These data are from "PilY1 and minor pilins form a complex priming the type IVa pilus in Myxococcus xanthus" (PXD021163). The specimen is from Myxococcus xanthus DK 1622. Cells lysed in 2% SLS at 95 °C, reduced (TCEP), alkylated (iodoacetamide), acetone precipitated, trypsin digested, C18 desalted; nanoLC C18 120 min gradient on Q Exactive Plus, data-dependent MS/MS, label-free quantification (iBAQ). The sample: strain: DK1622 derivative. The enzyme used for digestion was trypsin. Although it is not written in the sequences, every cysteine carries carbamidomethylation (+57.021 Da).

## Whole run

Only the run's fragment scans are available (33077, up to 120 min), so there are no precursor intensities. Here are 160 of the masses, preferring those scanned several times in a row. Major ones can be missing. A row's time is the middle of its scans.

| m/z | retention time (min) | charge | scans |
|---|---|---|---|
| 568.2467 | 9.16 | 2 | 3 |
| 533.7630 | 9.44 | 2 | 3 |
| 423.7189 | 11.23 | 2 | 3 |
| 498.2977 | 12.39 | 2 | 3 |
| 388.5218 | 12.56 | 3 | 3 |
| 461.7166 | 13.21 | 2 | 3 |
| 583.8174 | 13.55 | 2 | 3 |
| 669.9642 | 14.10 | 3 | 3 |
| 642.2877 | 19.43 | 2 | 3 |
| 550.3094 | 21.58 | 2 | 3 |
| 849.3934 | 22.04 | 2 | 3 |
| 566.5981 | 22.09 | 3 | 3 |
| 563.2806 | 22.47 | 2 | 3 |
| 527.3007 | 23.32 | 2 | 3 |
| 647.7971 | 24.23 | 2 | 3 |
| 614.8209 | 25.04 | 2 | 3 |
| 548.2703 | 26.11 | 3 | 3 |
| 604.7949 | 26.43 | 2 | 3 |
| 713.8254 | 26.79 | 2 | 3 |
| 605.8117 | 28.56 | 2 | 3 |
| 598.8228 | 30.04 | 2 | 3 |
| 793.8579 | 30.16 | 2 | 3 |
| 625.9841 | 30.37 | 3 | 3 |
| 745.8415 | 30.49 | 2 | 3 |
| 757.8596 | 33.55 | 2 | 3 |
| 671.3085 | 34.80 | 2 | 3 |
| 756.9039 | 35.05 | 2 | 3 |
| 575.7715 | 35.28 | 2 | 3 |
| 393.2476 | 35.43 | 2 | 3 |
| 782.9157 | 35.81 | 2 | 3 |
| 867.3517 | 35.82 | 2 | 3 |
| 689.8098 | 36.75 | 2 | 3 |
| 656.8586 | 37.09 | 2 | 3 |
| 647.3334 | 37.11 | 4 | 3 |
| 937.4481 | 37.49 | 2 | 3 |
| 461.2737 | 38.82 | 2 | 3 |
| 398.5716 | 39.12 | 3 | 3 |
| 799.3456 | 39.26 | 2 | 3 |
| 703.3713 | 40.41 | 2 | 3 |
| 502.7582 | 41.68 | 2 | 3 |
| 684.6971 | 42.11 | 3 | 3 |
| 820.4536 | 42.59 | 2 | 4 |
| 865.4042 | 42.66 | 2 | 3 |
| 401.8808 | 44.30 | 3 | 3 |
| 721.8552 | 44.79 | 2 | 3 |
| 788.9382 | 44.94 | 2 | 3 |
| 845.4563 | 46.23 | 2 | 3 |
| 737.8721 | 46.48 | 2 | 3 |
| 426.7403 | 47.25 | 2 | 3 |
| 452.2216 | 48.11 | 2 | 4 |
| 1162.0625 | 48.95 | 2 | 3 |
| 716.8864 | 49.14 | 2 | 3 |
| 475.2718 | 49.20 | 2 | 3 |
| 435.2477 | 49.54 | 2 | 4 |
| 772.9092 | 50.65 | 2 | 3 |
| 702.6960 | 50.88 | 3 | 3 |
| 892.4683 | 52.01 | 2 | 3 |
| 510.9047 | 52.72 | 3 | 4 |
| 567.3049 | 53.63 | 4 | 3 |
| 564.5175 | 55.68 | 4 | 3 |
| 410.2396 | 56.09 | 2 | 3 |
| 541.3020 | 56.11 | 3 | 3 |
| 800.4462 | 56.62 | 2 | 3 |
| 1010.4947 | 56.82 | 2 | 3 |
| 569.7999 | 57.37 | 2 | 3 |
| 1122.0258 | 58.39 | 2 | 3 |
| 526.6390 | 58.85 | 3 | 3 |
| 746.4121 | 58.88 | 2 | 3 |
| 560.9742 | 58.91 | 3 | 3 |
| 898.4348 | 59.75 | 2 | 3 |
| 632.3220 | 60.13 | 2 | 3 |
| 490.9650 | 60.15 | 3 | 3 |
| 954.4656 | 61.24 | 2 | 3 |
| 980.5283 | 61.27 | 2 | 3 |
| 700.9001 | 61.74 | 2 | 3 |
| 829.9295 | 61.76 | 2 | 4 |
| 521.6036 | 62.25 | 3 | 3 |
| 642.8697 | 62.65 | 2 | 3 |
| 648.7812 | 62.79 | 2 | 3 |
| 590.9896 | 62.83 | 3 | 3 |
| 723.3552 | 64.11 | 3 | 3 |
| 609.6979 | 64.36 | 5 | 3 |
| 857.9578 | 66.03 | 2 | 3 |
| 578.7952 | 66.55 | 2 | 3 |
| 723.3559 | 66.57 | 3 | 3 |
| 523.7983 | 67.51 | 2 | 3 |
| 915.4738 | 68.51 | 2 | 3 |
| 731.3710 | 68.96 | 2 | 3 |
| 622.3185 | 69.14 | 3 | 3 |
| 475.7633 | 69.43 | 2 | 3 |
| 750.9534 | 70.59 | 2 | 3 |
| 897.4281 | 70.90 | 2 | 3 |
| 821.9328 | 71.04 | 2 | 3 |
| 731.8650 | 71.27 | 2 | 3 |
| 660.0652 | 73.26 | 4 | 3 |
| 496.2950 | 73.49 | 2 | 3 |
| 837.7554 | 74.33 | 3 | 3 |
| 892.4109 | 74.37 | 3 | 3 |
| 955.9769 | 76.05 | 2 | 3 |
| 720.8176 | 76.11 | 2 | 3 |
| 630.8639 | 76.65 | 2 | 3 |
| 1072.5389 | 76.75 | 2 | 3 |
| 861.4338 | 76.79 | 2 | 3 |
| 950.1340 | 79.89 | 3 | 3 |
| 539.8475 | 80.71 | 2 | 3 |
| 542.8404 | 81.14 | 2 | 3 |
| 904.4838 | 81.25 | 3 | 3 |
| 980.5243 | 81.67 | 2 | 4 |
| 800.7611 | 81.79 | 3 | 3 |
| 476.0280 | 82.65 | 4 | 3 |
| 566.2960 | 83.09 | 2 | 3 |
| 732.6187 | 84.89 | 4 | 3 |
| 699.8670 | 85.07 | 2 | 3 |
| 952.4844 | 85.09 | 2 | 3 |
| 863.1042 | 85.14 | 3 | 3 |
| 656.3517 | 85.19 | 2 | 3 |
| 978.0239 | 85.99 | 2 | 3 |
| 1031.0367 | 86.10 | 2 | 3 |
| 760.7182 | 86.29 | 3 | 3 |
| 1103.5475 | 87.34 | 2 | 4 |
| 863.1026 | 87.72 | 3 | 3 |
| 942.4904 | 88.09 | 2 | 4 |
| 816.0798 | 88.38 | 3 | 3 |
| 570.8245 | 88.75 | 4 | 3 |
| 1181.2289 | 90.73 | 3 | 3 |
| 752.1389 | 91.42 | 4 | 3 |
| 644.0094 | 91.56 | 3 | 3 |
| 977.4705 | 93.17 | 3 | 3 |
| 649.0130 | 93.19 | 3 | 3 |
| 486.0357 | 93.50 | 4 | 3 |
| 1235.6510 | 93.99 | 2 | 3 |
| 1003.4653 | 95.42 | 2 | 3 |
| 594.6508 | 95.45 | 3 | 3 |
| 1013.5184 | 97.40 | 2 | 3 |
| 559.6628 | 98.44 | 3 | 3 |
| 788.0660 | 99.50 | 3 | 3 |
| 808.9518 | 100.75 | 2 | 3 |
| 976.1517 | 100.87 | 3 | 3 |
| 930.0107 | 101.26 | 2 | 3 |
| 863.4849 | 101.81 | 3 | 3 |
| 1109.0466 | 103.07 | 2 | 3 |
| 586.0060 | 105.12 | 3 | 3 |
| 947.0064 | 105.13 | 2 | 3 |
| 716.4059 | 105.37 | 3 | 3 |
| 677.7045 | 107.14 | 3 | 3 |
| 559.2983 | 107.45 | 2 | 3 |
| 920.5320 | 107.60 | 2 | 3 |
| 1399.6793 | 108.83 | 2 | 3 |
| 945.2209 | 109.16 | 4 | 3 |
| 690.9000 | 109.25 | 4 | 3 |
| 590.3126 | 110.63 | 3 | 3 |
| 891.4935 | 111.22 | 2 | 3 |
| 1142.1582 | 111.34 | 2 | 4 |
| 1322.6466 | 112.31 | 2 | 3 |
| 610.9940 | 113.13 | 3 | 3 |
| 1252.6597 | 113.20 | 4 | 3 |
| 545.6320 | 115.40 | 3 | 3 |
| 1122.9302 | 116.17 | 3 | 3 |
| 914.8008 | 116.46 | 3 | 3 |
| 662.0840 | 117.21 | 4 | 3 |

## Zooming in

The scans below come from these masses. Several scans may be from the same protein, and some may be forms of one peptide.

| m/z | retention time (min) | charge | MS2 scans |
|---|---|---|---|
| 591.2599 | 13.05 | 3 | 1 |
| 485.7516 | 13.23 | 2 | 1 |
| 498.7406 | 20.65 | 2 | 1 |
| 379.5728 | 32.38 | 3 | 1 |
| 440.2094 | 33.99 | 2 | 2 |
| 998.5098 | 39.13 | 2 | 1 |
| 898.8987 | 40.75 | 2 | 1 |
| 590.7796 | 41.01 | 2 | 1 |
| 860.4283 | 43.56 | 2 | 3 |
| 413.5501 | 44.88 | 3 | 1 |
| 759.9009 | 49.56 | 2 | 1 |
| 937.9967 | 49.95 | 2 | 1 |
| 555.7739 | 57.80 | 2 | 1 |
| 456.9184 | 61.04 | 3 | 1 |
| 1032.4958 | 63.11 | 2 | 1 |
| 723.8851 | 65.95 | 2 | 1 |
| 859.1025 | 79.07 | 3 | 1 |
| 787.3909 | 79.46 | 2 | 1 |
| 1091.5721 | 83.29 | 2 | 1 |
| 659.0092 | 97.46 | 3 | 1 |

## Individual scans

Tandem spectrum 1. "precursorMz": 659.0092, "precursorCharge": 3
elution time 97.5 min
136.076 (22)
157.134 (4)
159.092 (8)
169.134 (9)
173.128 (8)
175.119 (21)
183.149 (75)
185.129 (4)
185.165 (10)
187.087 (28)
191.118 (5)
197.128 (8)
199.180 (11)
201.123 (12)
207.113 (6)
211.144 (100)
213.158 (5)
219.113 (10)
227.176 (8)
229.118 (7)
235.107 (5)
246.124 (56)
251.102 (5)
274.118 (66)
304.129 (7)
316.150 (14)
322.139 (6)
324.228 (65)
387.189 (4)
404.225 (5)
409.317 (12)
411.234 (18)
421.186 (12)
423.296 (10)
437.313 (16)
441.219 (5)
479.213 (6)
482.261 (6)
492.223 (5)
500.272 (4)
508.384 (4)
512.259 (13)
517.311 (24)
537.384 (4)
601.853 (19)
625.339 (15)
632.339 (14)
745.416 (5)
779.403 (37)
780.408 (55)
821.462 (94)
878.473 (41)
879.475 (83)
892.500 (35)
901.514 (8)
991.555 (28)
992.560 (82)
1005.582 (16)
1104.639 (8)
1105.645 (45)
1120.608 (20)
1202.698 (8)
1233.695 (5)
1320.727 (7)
Call: SWFAYSLDLAPVIAHER, probability 99%
Protein: Gamma-glutamylcyclotransferase (MXAN_5694, Q1D0J1)
Peak labels: 821.46 = y7+ | 274.12 = b2+ | 246.12 = a2+ | 892.50 = y8+ | 136.08 = Y immonium | 175.12 = y1+ | 1120.61 = y10+ | 411.23 = y7++ | 1005.58 = y9+ | 625.34 = y5+ | 316.15 = SLD internal | 512.26 = y4+ | 421.19 = b3+ | 159.09 = W immonium | 304.13 = AYS-H2O internal | 1320.73 = y12+ | 479.21 = YSLD internal | 322.14 = AYS internal | 441.22 = y3+ | 492.22 = b4+ | 1233.70 = y11+
Probable co-eluting peptide: LPIIVFDLTQR (2+, m/z 657.89): 211.14 = b2+ | 324.23 = b3+ | 404.23 = y3+ | 437.31 = b4+ | 517.31 = y4+ | 632.34 = y5+ | 779.40 = y6+ | 878.47 = y7+ | 991.56 = y8+ | 1104.64 = y9+

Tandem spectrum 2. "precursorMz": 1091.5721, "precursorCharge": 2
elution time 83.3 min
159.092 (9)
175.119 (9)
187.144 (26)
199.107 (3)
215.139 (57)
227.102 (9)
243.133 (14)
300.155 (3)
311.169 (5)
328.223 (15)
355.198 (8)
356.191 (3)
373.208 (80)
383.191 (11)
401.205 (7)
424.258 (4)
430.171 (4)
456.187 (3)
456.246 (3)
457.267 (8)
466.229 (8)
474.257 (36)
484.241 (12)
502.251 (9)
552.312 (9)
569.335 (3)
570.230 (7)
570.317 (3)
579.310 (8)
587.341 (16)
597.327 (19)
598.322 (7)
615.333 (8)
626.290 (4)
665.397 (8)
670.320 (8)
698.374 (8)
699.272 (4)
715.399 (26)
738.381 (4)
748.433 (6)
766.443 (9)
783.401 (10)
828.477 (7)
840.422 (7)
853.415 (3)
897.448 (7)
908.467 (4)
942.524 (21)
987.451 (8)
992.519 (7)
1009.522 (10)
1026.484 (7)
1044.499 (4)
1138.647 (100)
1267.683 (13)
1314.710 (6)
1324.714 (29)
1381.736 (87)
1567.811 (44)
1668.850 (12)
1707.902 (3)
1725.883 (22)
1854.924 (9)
Call: TLIEGTWGGEPVNIQLTPEK, probability 99%
Protein: Conserved domain protein (MXAN_1512, Q1DC59)
Peak labels: 1138.65 = y10+ | 1381.74 = y13+ | 373.21 = y3+ | 215.14 = b2+ | 1567.81 = y14+ | 474.26 = y4+ | 1324.71 = y12+ | 187.14 = a2+ | 715.40 = y6+ | 1725.88 = y16+ | 942.52 = y8+ | 597.33 = b6-H2O+ | 587.34 = y5+ | 328.22 = b3+ | 243.13 = IE internal | 1267.68 = y11+ | 1668.85 = y15+ | 383.19 = GEPV internal | 783.40 = b7-H2O+ | 159.09 = W immonium | 227.10 = EP internal | 1854.92 = y17+ | 552.31 = PVNIQ internal | 457.27 = b4+ | 698.37 = y6-NH3+ | 355.20 = y3-H2O+ | 665.40 = PVNIQL internal | 615.33 = b6+ | 401.21 = IEGT internal | 840.42 = b8-H2O+ | 897.45 = b9-H2O+ | 828.48 = y7+ | 1026.48 = b10-H2O+ | 311.17 = PVN internal | 430.17 = WGGE internal | 1044.50 = b10+ | 424.26 = PVNI internal | 300.16 = IEG internal | 570.32 = y5-NH3+ | 199.11 = TP internal | 456.25 = y4-H2O+ | 569.34 = y5-H2O+ | 356.19 = NIQ internal

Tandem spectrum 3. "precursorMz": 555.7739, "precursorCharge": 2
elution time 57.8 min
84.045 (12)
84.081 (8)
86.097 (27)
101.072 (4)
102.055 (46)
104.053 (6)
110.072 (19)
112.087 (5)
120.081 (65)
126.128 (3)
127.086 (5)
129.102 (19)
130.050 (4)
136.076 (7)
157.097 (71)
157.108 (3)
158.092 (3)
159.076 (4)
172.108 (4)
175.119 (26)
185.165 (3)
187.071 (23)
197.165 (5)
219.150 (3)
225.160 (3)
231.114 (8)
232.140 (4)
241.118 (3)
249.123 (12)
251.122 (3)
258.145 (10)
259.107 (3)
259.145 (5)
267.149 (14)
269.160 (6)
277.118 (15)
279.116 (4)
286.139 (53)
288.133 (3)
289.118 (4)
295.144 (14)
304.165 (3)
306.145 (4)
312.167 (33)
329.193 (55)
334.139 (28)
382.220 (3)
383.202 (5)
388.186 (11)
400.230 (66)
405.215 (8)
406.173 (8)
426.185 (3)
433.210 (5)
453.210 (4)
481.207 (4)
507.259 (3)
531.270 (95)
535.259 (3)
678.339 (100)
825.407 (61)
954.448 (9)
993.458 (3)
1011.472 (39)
Call: VGEFFMAPGR, probability 99%
Protein: FHA domain/TonB domain protein (MXAN_4867, Q1D2U8)
Peak labels: 678.34 = y6+ | 531.27 = y5+ | 157.10 = b2+ | 400.23 = y4+ | 120.08 = F immonium | 825.41 = y7+ | 329.19 = y3+ | 286.14 = b3+ | 102.06 = E immonium | 1011.47 = y9+ | 312.17 = y3-NH3+ | 334.14 = GEF internal | 175.12 = y1+ | 187.07 = GE internal | 129.10 = a2+ | 277.12 = EF internal | 295.14 = FF internal | 267.15 = FF-CO internal | 84.05 = E-H2O immonium | 249.12 = EF-CO internal | 258.15 = a3+ | 954.45 = y8+ | 405.22 = a4+ | 104.05 = M immonium | 383.20 = y4-NH3+ | 433.21 = b4+ | 112.09 = R-NH3 immonium | 279.12 = FM internal | 232.14 = y2+ | 481.21 = GEFF internal | 159.08 = GE-CO internal | 993.46 = y9-H2O+ | 251.12 = FM-CO internal | 426.19 = FFM internal | 259.11 = EF-H2O internal | 158.09 = y1-NH3+ | 382.22 = y4-H2O+ | 157.11 = y1-H2O+

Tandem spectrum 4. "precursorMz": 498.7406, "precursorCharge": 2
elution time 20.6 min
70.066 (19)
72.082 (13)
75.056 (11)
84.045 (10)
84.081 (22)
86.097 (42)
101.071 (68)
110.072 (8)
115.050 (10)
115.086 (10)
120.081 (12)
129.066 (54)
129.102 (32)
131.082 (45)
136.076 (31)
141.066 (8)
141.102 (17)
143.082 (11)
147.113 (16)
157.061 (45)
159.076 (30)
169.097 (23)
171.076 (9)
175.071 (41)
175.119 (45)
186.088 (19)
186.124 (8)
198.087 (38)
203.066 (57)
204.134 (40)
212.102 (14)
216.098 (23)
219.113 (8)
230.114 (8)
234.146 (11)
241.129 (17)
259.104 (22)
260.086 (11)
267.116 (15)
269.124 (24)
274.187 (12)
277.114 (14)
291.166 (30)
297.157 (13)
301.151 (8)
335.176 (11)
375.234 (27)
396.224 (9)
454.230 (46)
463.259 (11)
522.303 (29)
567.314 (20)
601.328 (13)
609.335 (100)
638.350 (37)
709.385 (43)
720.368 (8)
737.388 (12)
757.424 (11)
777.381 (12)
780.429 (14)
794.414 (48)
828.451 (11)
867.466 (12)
Call: SDGQSFTVR, probability 99%
Protein: FHA domain/TonB domain protein (MXAN_4867, Q1D2U8)
Peak labels: 609.34 = y5+ | 101.07 = Q immonium | 203.07 = b2+ | 794.41 = y7+ | 175.12 = y1+ | 175.07 = a2+ | 522.30 = y4+ | 375.23 = y3+ | 72.08 = V immonium | 274.19 = y2+ | 777.38 = y7-NH3+ | 120.08 = F immonium | 737.39 = y6+ | 260.09 = b3+ | 84.05 = Q-NH3 immonium | 720.37 = y6-NH3+
Probable co-eluting peptide: GASAAAIYGSK (2+, m/z 498.26): 129.07 = b2+ | 147.11 = y1+ | 216.10 = b3+ | 234.15 = y2+ | 291.17 = y3+ | 454.23 = y4+ | 567.31 = y5+ | 638.35 = y6+ | 709.39 = y7+ | 780.43 = y8+

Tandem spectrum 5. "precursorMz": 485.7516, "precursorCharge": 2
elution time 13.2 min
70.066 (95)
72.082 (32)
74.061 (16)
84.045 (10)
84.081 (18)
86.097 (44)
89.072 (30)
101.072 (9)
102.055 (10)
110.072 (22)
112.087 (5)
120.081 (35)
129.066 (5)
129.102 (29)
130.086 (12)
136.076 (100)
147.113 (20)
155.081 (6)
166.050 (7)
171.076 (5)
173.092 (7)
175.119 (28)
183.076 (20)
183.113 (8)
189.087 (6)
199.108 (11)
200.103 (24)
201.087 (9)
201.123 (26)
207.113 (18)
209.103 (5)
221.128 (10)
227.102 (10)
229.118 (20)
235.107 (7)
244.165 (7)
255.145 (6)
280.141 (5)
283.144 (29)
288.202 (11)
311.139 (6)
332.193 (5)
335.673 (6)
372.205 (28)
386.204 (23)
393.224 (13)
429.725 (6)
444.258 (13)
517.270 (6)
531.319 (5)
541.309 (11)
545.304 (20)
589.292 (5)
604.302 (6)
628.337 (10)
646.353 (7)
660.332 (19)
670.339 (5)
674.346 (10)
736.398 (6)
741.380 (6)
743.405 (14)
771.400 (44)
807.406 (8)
Call: AQPEGAEIR, probability 98%
Protein: PEGA domain-containing protein (MXAN_4589, Q1D3L6)
Peak labels: 70.07 = P immonium | 86.10 = L/I immonium | 771.40 = y7+ | 175.12 = y1+ | 200.10 = b2+ | 386.20 = y7++ | 545.30 = y5+ | 183.08 = b2-NH3+ | 288.20 = y2+ | 102.06 = E immonium | 84.05 = E-H2O immonium | 674.35 = y6+ | 101.07 = Q immonium | 112.09 = R-NH3 immonium

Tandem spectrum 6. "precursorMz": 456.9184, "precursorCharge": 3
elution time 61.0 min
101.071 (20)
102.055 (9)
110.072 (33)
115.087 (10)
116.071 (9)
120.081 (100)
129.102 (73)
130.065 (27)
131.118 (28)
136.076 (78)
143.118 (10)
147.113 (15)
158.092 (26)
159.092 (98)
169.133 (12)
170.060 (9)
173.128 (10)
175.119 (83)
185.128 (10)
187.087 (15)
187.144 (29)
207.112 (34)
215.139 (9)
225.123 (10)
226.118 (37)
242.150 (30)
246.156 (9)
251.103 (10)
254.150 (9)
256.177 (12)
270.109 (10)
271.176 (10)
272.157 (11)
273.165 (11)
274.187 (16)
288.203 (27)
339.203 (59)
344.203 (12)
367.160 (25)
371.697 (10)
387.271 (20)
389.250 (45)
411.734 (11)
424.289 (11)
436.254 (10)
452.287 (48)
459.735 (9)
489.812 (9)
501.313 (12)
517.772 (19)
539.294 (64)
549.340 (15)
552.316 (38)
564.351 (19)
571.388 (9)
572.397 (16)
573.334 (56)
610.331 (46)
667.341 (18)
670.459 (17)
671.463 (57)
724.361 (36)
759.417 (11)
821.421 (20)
Call: RVPADAWDALVR, probability 99%
Protein: Gamma-glutamylcyclotransferase (MXAN_5694, Q1D0J1)
Peak labels: 120.08 = b2-NH3++ | 159.09 = W immonium | 175.12 = y1+ | 539.29 = b5+ | 573.33 = y5+ | 610.33 = b6+ | 158.09 = y1-NH3+ | 387.27 = y3+ | 274.19 = y2+ | 256.18 = b2+ | 759.42 = y6+ | 371.70 = y6-NH3++

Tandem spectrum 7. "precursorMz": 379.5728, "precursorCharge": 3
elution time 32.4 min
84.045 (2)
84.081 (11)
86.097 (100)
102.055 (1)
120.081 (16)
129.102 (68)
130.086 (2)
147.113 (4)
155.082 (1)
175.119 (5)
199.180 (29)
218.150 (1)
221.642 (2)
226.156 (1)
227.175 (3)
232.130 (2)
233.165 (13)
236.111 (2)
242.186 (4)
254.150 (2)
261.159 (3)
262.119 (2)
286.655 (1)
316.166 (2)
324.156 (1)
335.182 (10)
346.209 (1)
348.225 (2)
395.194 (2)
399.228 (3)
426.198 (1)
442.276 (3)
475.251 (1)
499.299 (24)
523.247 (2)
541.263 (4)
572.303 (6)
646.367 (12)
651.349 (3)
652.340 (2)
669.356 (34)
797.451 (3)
Call: LIIKPPEAQK, probability 99%
Protein: FHA domain/TonB domain protein (MXAN_4867, Q1D2U8)
Peak labels: 86.10 = L/I immonium | 129.10 = y1-H2O+ | 669.36 = y6+ | 199.18 = a2+ | 84.08 = K-NH3 immonium | 335.18 = y6++ | 572.30 = y5+ | 242.19 = IK internal | 147.11 = y1+ | 227.18 = b2+ | 797.45 = y7+ | 651.35 = y6-H2O+ | 399.23 = y7++ | 130.09 = y1-NH3+ | 84.05 = E-H2O immonium | 523.25 = PPEAQ internal | 395.19 = PPEA internal | 346.21 = y3+ | 324.16 = PPE internal | 226.16 = KP internal | 102.06 = E immonium | 286.66 = y5++ | 426.20 = PEAQ internal | 475.25 = y4+

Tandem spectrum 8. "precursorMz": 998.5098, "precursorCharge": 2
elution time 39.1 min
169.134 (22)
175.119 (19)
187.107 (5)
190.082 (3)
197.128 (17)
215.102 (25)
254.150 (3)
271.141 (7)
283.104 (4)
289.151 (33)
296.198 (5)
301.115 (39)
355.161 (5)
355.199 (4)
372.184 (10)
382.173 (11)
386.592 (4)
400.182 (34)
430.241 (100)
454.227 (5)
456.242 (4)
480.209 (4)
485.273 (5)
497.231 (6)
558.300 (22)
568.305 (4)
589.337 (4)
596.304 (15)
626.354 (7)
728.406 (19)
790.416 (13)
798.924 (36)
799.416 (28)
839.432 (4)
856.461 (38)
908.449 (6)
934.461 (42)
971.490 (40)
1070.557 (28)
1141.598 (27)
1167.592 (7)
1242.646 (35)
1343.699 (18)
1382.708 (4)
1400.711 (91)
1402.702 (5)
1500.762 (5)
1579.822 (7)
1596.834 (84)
Call: VDGQPVGTTAVDQGIQPGTR, probability 99%
Protein: PEGA domain-containing protein (MXAN_4589, Q1D3L6)
Peak labels: 430.24 = y4+ | 1400.71 = y14+ | 1596.83 = y16+ | 971.49 = y9+ | 301.12 = DGQ internal | 856.46 = y8+ | 798.92 = y16++ | 1242.65 = y12+ | 400.18 = b4+ | 1070.56 = y10+ | 1141.60 = y11+ | 215.10 = b2+ | 169.13 = PV-CO internal | 558.30 = y5+ | 175.12 = y1+ | 728.41 = y7+ | 1343.70 = y13+ | 197.13 = PV internal | 596.30 = b6+ | 790.42 = y16-NH3++ | 382.17 = b4-H2O+ | 1579.82 = y16-NH3+ | 497.23 = b5+ | 908.45 = b10-H2O+ | 187.11 = a2+ | 1382.71 = y14-H2O+ | 480.21 = b5-NH3+ | 355.20 = PVGT internal | 839.43 = y8-NH3+ | 456.24 = PVGTT internal | 254.15 = PVG internal

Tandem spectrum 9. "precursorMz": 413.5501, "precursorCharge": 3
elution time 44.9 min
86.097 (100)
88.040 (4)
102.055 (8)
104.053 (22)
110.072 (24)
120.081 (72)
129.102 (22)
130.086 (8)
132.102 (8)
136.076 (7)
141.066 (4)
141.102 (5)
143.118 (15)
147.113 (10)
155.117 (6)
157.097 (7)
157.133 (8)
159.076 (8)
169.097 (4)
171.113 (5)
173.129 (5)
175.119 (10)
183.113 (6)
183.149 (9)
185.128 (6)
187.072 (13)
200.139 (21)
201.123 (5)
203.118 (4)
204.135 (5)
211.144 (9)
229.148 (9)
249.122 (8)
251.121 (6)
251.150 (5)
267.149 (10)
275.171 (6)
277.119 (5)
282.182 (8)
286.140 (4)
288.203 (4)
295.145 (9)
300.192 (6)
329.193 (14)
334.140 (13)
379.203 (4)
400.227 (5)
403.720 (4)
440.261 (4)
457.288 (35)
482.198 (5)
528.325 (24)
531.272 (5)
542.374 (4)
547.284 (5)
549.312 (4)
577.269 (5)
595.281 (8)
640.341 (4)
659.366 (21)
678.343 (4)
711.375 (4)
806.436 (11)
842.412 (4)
Against scan 3, the neutral mass is about 128.10 Da heavier. The peaks in common include that scan's b2+ and b3+. Shifted by that mass: scan 3's y3+ to 457.29 (y4+ here), y4+ to 528.33 (y5+ here), y5+ to 659.37 (y6+ here), y6+ to 806.44 (y7+ here).
Call: VGEFFMAPGRK, probability 99%
Protein: FHA domain/TonB domain protein (MXAN_4867, Q1D2U8)
Peak labels: 120.08 = F immonium | 457.29 = y4+ | 528.33 = y5+ | 129.10 = a2+ | 104.05 = M immonium | 659.37 = y6+ | 334.14 = GEF internal | 806.44 = y7+ | 147.11 = y1+ | 229.15 = y4++ | 130.09 = y1-NH3+ | 102.06 = E immonium | 157.10 = b2+ | 286.14 = b3+ | 440.26 = y4-NH3+ | 403.72 = y7++

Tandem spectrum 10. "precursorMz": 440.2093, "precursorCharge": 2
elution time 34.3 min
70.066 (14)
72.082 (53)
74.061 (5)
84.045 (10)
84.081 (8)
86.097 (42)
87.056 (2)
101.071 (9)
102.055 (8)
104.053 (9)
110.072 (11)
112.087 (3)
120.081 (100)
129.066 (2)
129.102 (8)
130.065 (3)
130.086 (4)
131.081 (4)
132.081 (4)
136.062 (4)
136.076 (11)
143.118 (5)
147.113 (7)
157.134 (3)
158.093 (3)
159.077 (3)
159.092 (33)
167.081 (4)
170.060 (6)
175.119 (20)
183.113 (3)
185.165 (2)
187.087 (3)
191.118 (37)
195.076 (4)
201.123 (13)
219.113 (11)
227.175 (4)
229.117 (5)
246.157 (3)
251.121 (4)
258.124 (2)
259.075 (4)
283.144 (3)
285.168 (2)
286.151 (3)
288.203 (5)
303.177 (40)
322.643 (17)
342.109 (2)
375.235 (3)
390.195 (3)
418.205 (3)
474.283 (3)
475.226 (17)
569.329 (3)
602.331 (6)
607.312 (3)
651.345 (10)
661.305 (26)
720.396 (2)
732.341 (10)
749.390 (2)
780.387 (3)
Call: FAWGDQR, probability 99%
Protein: FHA domain/TonB domain protein (MXAN_4867, Q1D2U8)
Peak labels: 120.08 = F immonium | 303.18 = y2+ | 191.12 = a2+ | 159.09 = W immonium | 661.31 = y5+ | 175.12 = y1+ | 475.23 = y4+ | 322.64 = y5-NH3++ | 219.11 = b2+ | 732.34 = y6+ | 84.05 = Q-NH3 immonium | 101.07 = Q immonium | 158.09 = y1-NH3+ | 286.15 = y2-NH3+ | 112.09 = R-NH3 immonium | 418.21 = y3+ | 258.12 = AW internal | 285.17 = y2-H2O+

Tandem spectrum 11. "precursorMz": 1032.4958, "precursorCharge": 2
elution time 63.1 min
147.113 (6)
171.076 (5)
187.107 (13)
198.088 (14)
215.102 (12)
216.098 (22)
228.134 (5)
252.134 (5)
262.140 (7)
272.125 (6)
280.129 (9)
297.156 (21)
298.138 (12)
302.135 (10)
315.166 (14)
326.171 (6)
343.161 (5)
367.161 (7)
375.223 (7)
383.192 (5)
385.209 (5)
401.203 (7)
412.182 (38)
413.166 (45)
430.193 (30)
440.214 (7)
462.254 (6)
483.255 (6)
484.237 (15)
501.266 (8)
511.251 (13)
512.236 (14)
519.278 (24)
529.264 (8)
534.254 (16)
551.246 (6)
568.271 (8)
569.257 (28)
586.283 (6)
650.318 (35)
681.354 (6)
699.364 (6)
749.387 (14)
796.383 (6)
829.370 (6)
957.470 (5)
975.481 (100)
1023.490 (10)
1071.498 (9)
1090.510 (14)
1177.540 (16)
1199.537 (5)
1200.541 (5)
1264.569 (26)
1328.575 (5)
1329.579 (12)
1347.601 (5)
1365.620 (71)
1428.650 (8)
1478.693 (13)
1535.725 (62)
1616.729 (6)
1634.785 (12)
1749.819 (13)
Call: QSVDVGITSSDPEVMGSLDK, probability 99%
Protein: FHA domain/TonB domain protein (MXAN_4867, Q1D2U8)
Peak labels: 975.48 = y9+ | 1365.62 = y13+ | 1535.73 = y15+ | 413.17 = b4-NH3+ | 412.18 = b4-H2O+ | 650.32 = y6+ | 430.19 = b4+ | 569.26 = b6-NH3+ | 1264.57 = y12+ | 519.28 = y5+ | 216.10 = b2+ | 297.16 = b3-H2O+ | 1177.54 = y11+ | 315.17 = b3+ | 749.39 = y7+ | 1090.51 = y10+ | 198.09 = b2-H2O+ | 512.24 = b5-NH3+ | 187.11 = SV internal | 1478.69 = y14+ | 511.25 = b5-H2O+ | 1749.82 = y17+ | 1634.79 = y16+ | 298.14 = b3-NH3+ | 215.10 = VD internal | 1023.49 = precursor-H2O++ | 302.14 = SVD internal | 1071.50 = b11-H2O+ | 529.26 = b5+ | 501.27 = y5-H2O+ | 568.27 = b6-H2O+ | 401.20 = SVDV internal | 262.14 = y2+ | 375.22 = y3+ | 462.25 = y4+ | 681.35 = b7-H2O+ | 272.13 = DVG internal | 699.36 = b7+ | 147.11 = y1+ | 586.28 = b6+ | 326.17 = PEV internal | 385.21 = DVGI internal | 1347.60 = y13-H2O+
Probable co-eluting peptide: ADGGFGMVETCAAYVSQDGK (2+, m/z 1031.95): 534.25 = y5+ | 796.38 = y7+ | 1199.54 = y11+ | 1328.58 = y12+

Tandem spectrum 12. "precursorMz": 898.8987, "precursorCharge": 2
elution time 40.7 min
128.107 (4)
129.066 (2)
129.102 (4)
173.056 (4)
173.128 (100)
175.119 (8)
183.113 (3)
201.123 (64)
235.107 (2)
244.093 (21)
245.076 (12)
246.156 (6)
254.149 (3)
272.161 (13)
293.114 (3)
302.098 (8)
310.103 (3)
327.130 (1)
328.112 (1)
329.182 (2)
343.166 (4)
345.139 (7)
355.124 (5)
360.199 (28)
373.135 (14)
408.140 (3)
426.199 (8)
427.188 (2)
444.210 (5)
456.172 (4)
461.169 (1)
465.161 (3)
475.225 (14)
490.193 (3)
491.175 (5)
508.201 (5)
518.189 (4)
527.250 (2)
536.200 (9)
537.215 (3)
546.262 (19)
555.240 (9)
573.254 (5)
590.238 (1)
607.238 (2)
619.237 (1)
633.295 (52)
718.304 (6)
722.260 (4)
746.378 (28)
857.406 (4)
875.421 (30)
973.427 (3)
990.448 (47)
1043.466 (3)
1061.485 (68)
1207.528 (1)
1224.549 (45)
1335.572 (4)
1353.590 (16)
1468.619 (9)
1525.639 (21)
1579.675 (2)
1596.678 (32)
Call: TVAGDEYADELSADNAR, probability 99%
Protein: FHA domain/TonB domain protein (MXAN_4867, Q1D2U8)
Peak labels: 173.13 = a2+ | 1061.49 = y10+ | 201.12 = b2+ | 633.30 = y6+ | 990.45 = y9+ | 1224.55 = y11+ | 1596.68 = y15+ | 875.42 = y8+ | 746.38 = y7+ | 360.20 = y3+ | 244.09 = AGD internal | 1525.64 = y14+ | 546.26 = y5+ | 1353.59 = y12+ | 373.14 = AGDE internal | 475.23 = y4+ | 272.16 = b3+ | 245.08 = DE internal | 1468.62 = y13+ | 555.24 = b6-H2O+ | 302.10 = GDE internal | 175.12 = y1+ | 426.20 = b5-H2O+ | 718.30 = b7-H2O+ | 246.16 = y2+ | 444.21 = b5+ | 573.25 = b6+ | 173.06 = GD internal | 1335.57 = y12-H2O+ | 857.41 = y8-H2O+ | 293.11 = EY internal | 183.11 = b2-H2O+ | 465.16 = GDEY internal | 254.15 = b3-H2O+ | 408.14 = DEY internal | 1043.47 = y10-H2O+ | 973.43 = y9-NH3+ | 329.18 = b4+ | 129.07 = AG internal | 235.11 = YA internal | 1207.53 = y11-NH3+

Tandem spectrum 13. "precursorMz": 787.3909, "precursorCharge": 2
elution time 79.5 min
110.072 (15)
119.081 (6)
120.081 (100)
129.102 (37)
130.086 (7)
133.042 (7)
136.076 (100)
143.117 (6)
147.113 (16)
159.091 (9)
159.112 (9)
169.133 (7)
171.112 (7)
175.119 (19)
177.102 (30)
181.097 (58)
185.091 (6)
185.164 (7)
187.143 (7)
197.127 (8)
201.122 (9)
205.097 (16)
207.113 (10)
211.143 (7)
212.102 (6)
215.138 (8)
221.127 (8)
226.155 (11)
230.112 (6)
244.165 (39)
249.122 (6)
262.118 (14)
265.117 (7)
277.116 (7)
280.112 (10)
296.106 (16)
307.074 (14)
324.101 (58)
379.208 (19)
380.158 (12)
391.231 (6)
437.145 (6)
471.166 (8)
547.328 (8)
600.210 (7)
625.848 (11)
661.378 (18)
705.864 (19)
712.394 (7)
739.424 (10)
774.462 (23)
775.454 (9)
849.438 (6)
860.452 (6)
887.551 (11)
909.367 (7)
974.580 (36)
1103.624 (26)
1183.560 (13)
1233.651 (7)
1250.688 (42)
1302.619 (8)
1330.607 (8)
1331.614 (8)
Call: YCFESLLNRFPK, probability 90%
Protein: FHA domain/TonB domain protein (MXAN_4867, Q1D2U8)
Peak labels: 136.08 = Y immonium | 120.08 = F immonium | 324.10 = b2+ | 1250.69 = y10+ | 244.17 = y2+ | 129.10 = y1-H2O+ | 974.58 = y8+ | 1103.62 = y9+ | 774.46 = y6+ | 705.86 = y11++ | 661.38 = y5+ | 147.11 = y1+ | 296.11 = a2+ | 1183.56 = b9+ | 625.85 = y10++ | 226.16 = y2-H2O+ | 887.55 = y7+ | 201.12 = SL internal | 1331.61 = b10+ isotope | 1330.61 = b10+ | 547.33 = y4+ | 471.17 = b3+ | 277.12 = FE internal | 1233.65 = y10-NH3+ | 600.21 = b4+ | 133.04 = C(cam) immonium | 130.09 = y1-NH3+ | 249.12 = FE-CO internal | 391.23 = y3+

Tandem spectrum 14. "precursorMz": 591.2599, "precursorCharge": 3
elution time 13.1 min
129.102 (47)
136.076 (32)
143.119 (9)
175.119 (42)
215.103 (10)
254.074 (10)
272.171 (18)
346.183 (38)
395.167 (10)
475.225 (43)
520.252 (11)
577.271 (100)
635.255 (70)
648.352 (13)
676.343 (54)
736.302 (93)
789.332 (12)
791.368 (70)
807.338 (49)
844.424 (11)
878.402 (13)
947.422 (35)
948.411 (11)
Call: RYEAGVDSSATCEGNR, probability 99%
Protein: Conserved domain protein (MXAN_1512, Q1DC59)
Peak labels: 577.27 = b5+ | 736.30 = y6+ | 791.37 = b7+ | 635.26 = y5+ | 676.34 = b6+ | 807.34 = y7+ | 475.23 = y4+ | 175.12 = y1+ | 346.18 = y3+ | 947.42 = b9-H2O+ | 136.08 = Y immonium | 878.40 = b8+ | 789.33 = y7-H2O+ | 520.25 = b4+ | 948.41 = b9-NH3+ | 395.17 = y7-H2O++ | 215.10 = VD internal

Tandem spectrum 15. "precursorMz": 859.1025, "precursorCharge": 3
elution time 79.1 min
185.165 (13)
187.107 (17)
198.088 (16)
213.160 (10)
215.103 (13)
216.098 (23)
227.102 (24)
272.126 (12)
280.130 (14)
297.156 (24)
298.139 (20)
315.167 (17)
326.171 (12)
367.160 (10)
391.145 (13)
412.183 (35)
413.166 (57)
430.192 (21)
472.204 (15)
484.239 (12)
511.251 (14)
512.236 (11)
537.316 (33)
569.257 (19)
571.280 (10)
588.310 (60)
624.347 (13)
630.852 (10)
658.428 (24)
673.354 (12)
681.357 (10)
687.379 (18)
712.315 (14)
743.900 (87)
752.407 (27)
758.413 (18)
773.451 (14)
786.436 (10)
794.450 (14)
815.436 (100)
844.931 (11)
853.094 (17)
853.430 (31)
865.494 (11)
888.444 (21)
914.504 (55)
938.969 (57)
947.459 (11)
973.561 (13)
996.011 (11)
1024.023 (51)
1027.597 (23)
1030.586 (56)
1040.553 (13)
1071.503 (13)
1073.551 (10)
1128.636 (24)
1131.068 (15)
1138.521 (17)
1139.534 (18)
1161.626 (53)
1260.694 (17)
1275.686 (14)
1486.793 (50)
Against scan 11, the neutral mass is about 511.31 Da heavier. The peaks in common include that scan's b2+, b3+ and b4+. Shifted by that mass: scan 11's y1+ to 658.43 (y5+ here), y2+ to 773.45 (y6+ here), y4+ to 973.56 (y8+ here), y5+ to 1030.59 (y9+ here), y6+ to 1161.63 (y10+ here).
Call: QSVDVGITSSDPEVMGSLDKELIR, probability 99%
Protein: FHA domain/TonB domain protein (MXAN_4867, Q1D2U8)
Peak labels: 743.90 = y13++ | 413.17 = b4-NH3+ | 938.97 = y17++ | 1030.59 = y9+ | 1161.63 = y10+ | 1024.02 = y19++ | 1486.79 = y13+ | 412.18 = b4-H2O+ | 853.43 = precursor-NH3+++ | 227.10 = PE internal | 297.16 = b3-H2O+ | 658.43 = y5+ | 216.10 = b2+ | 888.44 = y16++ | 430.19 = b4+ | 298.14 = b3-NH3+ | 569.26 = b6-NH3+ | 187.11 = SV internal | 315.17 = b3+ | 853.09 = precursor-H2O+++ | 1260.69 = y11+ | 198.09 = b2-H2O+ | 1131.07 = y21++ | 511.25 = b5-H2O+ | 773.45 = y6+ | 1071.50 = b11-H2O+ | 391.15 = TSSD internal | 215.10 = VD internal | 973.56 = y8+ | 272.13 = DVG internal | 326.17 = PEV internal | 512.24 = b5-NH3+ | 844.93 = y15++ | 1073.55 = y20++ | 681.36 = b7-H2O+ | 630.85 = y11++
Probable co-eluting peptide: VLTEFTLVGAVPTQSR (2+, m/z 859.48): 213.16 = b2+ | 588.31 = y5+ | 687.38 = y6+ | 758.41 = y7+ | 815.44 = y8+ | 914.50 = y9+ | 1128.64 = y11+

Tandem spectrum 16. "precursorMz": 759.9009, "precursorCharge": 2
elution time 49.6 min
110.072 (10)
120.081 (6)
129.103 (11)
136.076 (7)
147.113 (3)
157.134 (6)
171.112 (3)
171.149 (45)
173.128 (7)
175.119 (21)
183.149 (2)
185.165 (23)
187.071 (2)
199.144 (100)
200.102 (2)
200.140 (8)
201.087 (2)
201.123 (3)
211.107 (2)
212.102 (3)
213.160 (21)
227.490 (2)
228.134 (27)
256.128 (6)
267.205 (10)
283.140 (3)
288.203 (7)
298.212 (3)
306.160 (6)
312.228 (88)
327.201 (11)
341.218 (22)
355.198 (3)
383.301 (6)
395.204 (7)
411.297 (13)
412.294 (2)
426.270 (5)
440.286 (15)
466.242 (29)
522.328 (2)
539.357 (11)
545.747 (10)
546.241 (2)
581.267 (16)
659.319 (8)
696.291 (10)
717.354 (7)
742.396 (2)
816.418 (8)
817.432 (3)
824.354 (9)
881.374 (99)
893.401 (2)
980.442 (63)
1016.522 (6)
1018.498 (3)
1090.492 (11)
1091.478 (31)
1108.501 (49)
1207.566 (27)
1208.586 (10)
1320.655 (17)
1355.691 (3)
Call: VVLVQVGQDDAGYR, probability 99%
Protein: PEGA domain-containing protein (MXAN_4589, Q1D3L6)
Peak labels: 199.14 = b2+ | 881.37 = y8+ | 312.23 = b3+ | 980.44 = y9+ | 1108.50 = y10+ | 171.15 = a2+ | 1091.48 = y10-NH3+ | 466.24 = y4+ | 228.13 = VQ internal | 1207.57 = y11+ | 185.17 = VL-CO internal | 341.22 = LVQ internal | 175.12 = y1+ | 213.16 = VL internal | 1320.66 = y12+ | 581.27 = y5+ | 440.29 = VLVQ internal | 411.30 = b4+ | 327.20 = VQV internal | 539.36 = b5+ | 1090.49 = y10-H2O+ | 545.75 = y10-H2O++ | 696.29 = y6+ | 824.35 = y7+ | 200.14 = VQ-CO internal | 136.08 = Y immonium | 395.20 = y3+ | 383.30 = a4+ | 187.07 = DA internal | 522.33 = b5-NH3+ | 546.24 = y10-NH3++

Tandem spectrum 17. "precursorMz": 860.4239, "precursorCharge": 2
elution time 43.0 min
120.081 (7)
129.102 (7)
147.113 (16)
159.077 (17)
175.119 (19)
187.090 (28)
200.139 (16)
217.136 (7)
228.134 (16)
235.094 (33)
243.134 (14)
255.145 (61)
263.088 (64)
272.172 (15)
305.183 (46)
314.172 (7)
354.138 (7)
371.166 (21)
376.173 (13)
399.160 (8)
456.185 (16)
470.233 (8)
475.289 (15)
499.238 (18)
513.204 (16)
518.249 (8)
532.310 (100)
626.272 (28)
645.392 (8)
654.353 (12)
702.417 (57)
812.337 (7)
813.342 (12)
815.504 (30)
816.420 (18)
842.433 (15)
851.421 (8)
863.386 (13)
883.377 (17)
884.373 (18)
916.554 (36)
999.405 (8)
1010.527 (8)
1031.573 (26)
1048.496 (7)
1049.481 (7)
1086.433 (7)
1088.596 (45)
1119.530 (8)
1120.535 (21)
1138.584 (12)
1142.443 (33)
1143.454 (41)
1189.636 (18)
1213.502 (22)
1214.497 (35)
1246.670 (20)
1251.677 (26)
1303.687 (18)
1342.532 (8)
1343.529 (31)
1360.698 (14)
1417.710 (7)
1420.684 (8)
Call: GTSGGGGGTGDTIGIGGIGTK, probability 90%
Protein: FHA domain/TonB domain protein (MXAN_4867, Q1D2U8)
Peak labels: 532.31 = y6+ | 702.42 = y8+ | 305.18 = y3+ | 1088.60 = y12+ | 916.55 = y10+ | 815.50 = y9+ | 1031.57 = y11+ | 1246.67 = y14+ | 1303.69 = y15+ | 1189.64 = y13+ | 159.08 = b2+ | 228.13 = GIG internal | 456.19 = b7-H2O+ | 513.20 = b8-H2O+ | 147.11 = y1+ | 475.29 = y5+ | 1360.70 = y16+ | 851.42 = precursor-H2O++ | 645.39 = y7+ | 399.16 = b6-H2O+ | 129.10 = y1-H2O+
Probable co-eluting peptide: MMLEAGSDAADYQCR (2+, m/z 859.35): 175.12 = y1+ | 263.09 = b2+ | 376.17 = b3+ | 626.27 = y4+ | 812.34 = y6+ | 883.38 = y7+ | 1342.53 = y12+

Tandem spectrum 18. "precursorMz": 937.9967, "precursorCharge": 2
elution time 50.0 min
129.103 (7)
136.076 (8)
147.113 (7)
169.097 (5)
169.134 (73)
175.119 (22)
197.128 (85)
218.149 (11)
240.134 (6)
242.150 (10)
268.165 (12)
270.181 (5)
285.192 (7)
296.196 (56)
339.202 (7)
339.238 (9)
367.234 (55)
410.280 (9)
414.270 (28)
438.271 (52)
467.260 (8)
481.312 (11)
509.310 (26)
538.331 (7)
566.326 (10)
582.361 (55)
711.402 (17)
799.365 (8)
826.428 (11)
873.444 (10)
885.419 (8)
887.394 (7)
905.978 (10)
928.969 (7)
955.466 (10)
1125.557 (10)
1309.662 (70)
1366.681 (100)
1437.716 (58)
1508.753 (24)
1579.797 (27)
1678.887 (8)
Call: PVVAAAGPSGLEDEPAPVAK, probability 99%
Protein: Conserved domain protein (MXAN_1512, Q1DC59)
Peak labels: 1366.68 = y14+ | 197.13 = b2+ | 169.13 = a2+ | 1309.66 = y13+ | 1437.72 = y15+ | 296.20 = b3+ | 367.23 = b4+ | 582.36 = y6+ | 438.27 = b5+ | 414.27 = y4+ | 1579.80 = y17+ | 509.31 = b6+ | 1508.75 = y16+ | 711.40 = y7+ | 268.17 = APV internal | 218.15 = y2+ | 826.43 = y8+ | 481.31 = a6+ | 566.33 = b7+ | 955.47 = y9+ | 242.15 = VAA internal | 339.24 = a4+ | 129.10 = y1-H2O+ | 538.33 = a7+ | 339.20 = APVA internal | 147.11 = y1+ | 169.10 = PA internal | 270.18 = VVA internal

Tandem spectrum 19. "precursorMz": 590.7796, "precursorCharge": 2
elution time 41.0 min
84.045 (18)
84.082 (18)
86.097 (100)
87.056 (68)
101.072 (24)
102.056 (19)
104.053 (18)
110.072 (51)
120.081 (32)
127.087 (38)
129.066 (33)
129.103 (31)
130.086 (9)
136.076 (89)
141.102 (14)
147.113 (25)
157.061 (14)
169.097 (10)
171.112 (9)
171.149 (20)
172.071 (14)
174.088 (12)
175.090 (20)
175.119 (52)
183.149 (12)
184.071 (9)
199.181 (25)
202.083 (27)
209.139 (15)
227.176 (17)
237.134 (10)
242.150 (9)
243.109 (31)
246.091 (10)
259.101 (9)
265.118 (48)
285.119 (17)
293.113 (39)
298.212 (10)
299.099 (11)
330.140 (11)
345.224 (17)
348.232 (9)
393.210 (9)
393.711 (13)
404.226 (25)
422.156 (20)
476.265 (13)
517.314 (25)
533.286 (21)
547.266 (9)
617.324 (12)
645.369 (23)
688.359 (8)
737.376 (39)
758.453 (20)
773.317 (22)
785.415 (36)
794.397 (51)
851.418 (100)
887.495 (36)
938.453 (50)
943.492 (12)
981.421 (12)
Call: AGNSGGFGGMGLR, probability 99%
Protein: FHA domain/TonB domain protein (MXAN_4867, Q1D2U8)
Peak labels: 86.10 = L/I immonium | 851.42 = y9+ | 87.06 = N immonium | 175.12 = y1+ | 794.40 = y8+ | 938.45 = y10+ | 737.38 = y7+ | 129.07 = b2+ | 120.08 = F immonium | 243.11 = b3+ | 202.08 = SGG internal | 101.07 = a2+ | 533.29 = y5+ | 104.05 = M immonium | 345.22 = y3+ | 476.27 = y4+ | 330.14 = b4+ | 246.09 = GGM internal | 184.07 = SGG-H2O internal

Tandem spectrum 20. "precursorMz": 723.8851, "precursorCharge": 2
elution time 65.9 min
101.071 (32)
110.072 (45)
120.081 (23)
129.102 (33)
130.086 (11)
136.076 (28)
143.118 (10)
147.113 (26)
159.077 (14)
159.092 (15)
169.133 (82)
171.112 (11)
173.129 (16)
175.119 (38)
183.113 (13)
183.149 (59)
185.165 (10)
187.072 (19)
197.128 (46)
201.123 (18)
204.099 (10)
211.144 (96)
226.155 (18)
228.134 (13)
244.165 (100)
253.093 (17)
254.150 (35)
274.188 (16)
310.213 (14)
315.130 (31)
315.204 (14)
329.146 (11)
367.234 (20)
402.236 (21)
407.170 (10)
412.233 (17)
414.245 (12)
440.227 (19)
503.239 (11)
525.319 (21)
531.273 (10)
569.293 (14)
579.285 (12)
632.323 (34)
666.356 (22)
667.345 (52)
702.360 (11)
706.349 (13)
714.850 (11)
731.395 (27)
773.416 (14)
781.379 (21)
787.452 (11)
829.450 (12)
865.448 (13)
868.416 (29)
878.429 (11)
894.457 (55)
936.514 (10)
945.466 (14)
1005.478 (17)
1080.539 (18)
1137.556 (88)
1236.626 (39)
Call: LPVGWYVTESAPK, probability 99%
Protein: Conserved domain protein (MXAN_1512, Q1DC59)
Peak labels: 244.17 = y2+ | 211.14 = b2+ | 1137.56 = y10+ | 169.13 = PV-CO internal | 183.15 = a2+ | 894.46 = y8+ | 667.35 = y12++ | 197.13 = PV internal | 1236.63 = y11+ | 254.15 = PVG internal | 632.32 = y6+ | 129.10 = y1-H2O+ | 136.08 = Y immonium | 731.40 = y7+ | 147.11 = y1+ | 402.24 = y4+ | 367.23 = b4+ | 440.23 = PVGW internal | 1080.54 = y9+ | 226.16 = y2-H2O+ | 201.12 = VT internal | 173.13 = VT-CO internal | 159.09 = W immonium | 315.20 = y3+ | 310.21 = b3+ | 159.08 = SA internal | 183.11 = VT-H2O internal | 130.09 = y1-NH3+ | 702.36 = PVGWYV internal | 531.27 = y5+ | 407.17 = GWY internal

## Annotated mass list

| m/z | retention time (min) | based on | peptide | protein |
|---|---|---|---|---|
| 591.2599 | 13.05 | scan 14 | RYEAGVDSSATCEGNR | Conserved domain protein (Q1DC59) |
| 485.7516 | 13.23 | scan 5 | AQPEGAEIR | PEGA domain-containing protein (Q1D3L6) |
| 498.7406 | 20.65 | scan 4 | SDGQSFTVR | FHA domain/TonB domain protein (Q1D2U8) |
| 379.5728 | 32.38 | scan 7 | LIIKPPEAQK | FHA domain/TonB domain protein (Q1D2U8) |
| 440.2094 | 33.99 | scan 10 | FAWGDQR | FHA domain/TonB domain protein (Q1D2U8) |
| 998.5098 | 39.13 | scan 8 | VDGQPVGTTAVDQGIQPGTR | PEGA domain-containing protein (Q1D3L6) |
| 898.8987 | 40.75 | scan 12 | TVAGDEYADELSADNAR | FHA domain/TonB domain protein (Q1D2U8) |
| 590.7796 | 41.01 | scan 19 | AGNSGGFGGMGLR | FHA domain/TonB domain protein (Q1D2U8) |
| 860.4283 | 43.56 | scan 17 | GTSGGGGGTGDTIGIGGIGTK | FHA domain/TonB domain protein (Q1D2U8) |
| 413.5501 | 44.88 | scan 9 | VGEFFMAPGRK | FHA domain/TonB domain protein (Q1D2U8) |
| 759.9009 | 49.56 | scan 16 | VVLVQVGQDDAGYR | PEGA domain-containing protein (Q1D3L6) |
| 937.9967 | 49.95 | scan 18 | PVVAAAGPSGLEDEPAPVAK | Conserved domain protein (Q1DC59) |
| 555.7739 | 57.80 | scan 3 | VGEFFMAPGR | FHA domain/TonB domain protein (Q1D2U8) |
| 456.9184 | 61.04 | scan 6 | RVPADAWDALVR | Gamma-glutamylcyclotransferase (Q1D0J1) |
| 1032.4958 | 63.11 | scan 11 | QSVDVGITSSDPEVMGSLDK | FHA domain/TonB domain protein (Q1D2U8) |
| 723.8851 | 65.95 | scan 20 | LPVGWYVTESAPK | Conserved domain protein (Q1DC59) |
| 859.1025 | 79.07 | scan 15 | QSVDVGITSSDPEVMGSLDKELIR | FHA domain/TonB domain protein (Q1D2U8) |
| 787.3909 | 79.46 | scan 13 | YCFESLLNRFPK | FHA domain/TonB domain protein (Q1D2U8) |
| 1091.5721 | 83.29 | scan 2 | TLIEGTWGGEPVNIQLTPEK | Conserved domain protein (Q1DC59) |
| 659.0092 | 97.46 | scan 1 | SWFAYSLDLAPVIAHER | Gamma-glutamylcyclotransferase (Q1D0J1) |

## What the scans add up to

- Scans 1 and 6: 2 peptides of Gamma-glutamylcyclotransferase (MXAN_5694, Q1D0J1). These scans cover residues 29-45 and 98-109 of its 204 residues.
- Scans 2, 14, 18 and 20: 4 peptides of Conserved domain protein (MXAN_1512, Q1DC59). These scans cover residues 30-58, 187-206 and 274-293 of its 390 residues.
- Scans 3, 4, 7, 9, 10, 11, 12, 13, 15, 17 and 19: 11 peptides of FHA domain/TonB domain protein (MXAN_4867, Q1D2U8). These scans cover residues 198-215, 245-253, 351-367, 371-380, 474-507, 527-550 and 562-573 of its 640 residues.
- Scans 5, 8 and 16: 3 peptides of PEGA domain-containing protein (MXAN_4589, Q1D3L6). These scans cover residues 187-200 and 314-342 of its 593 residues.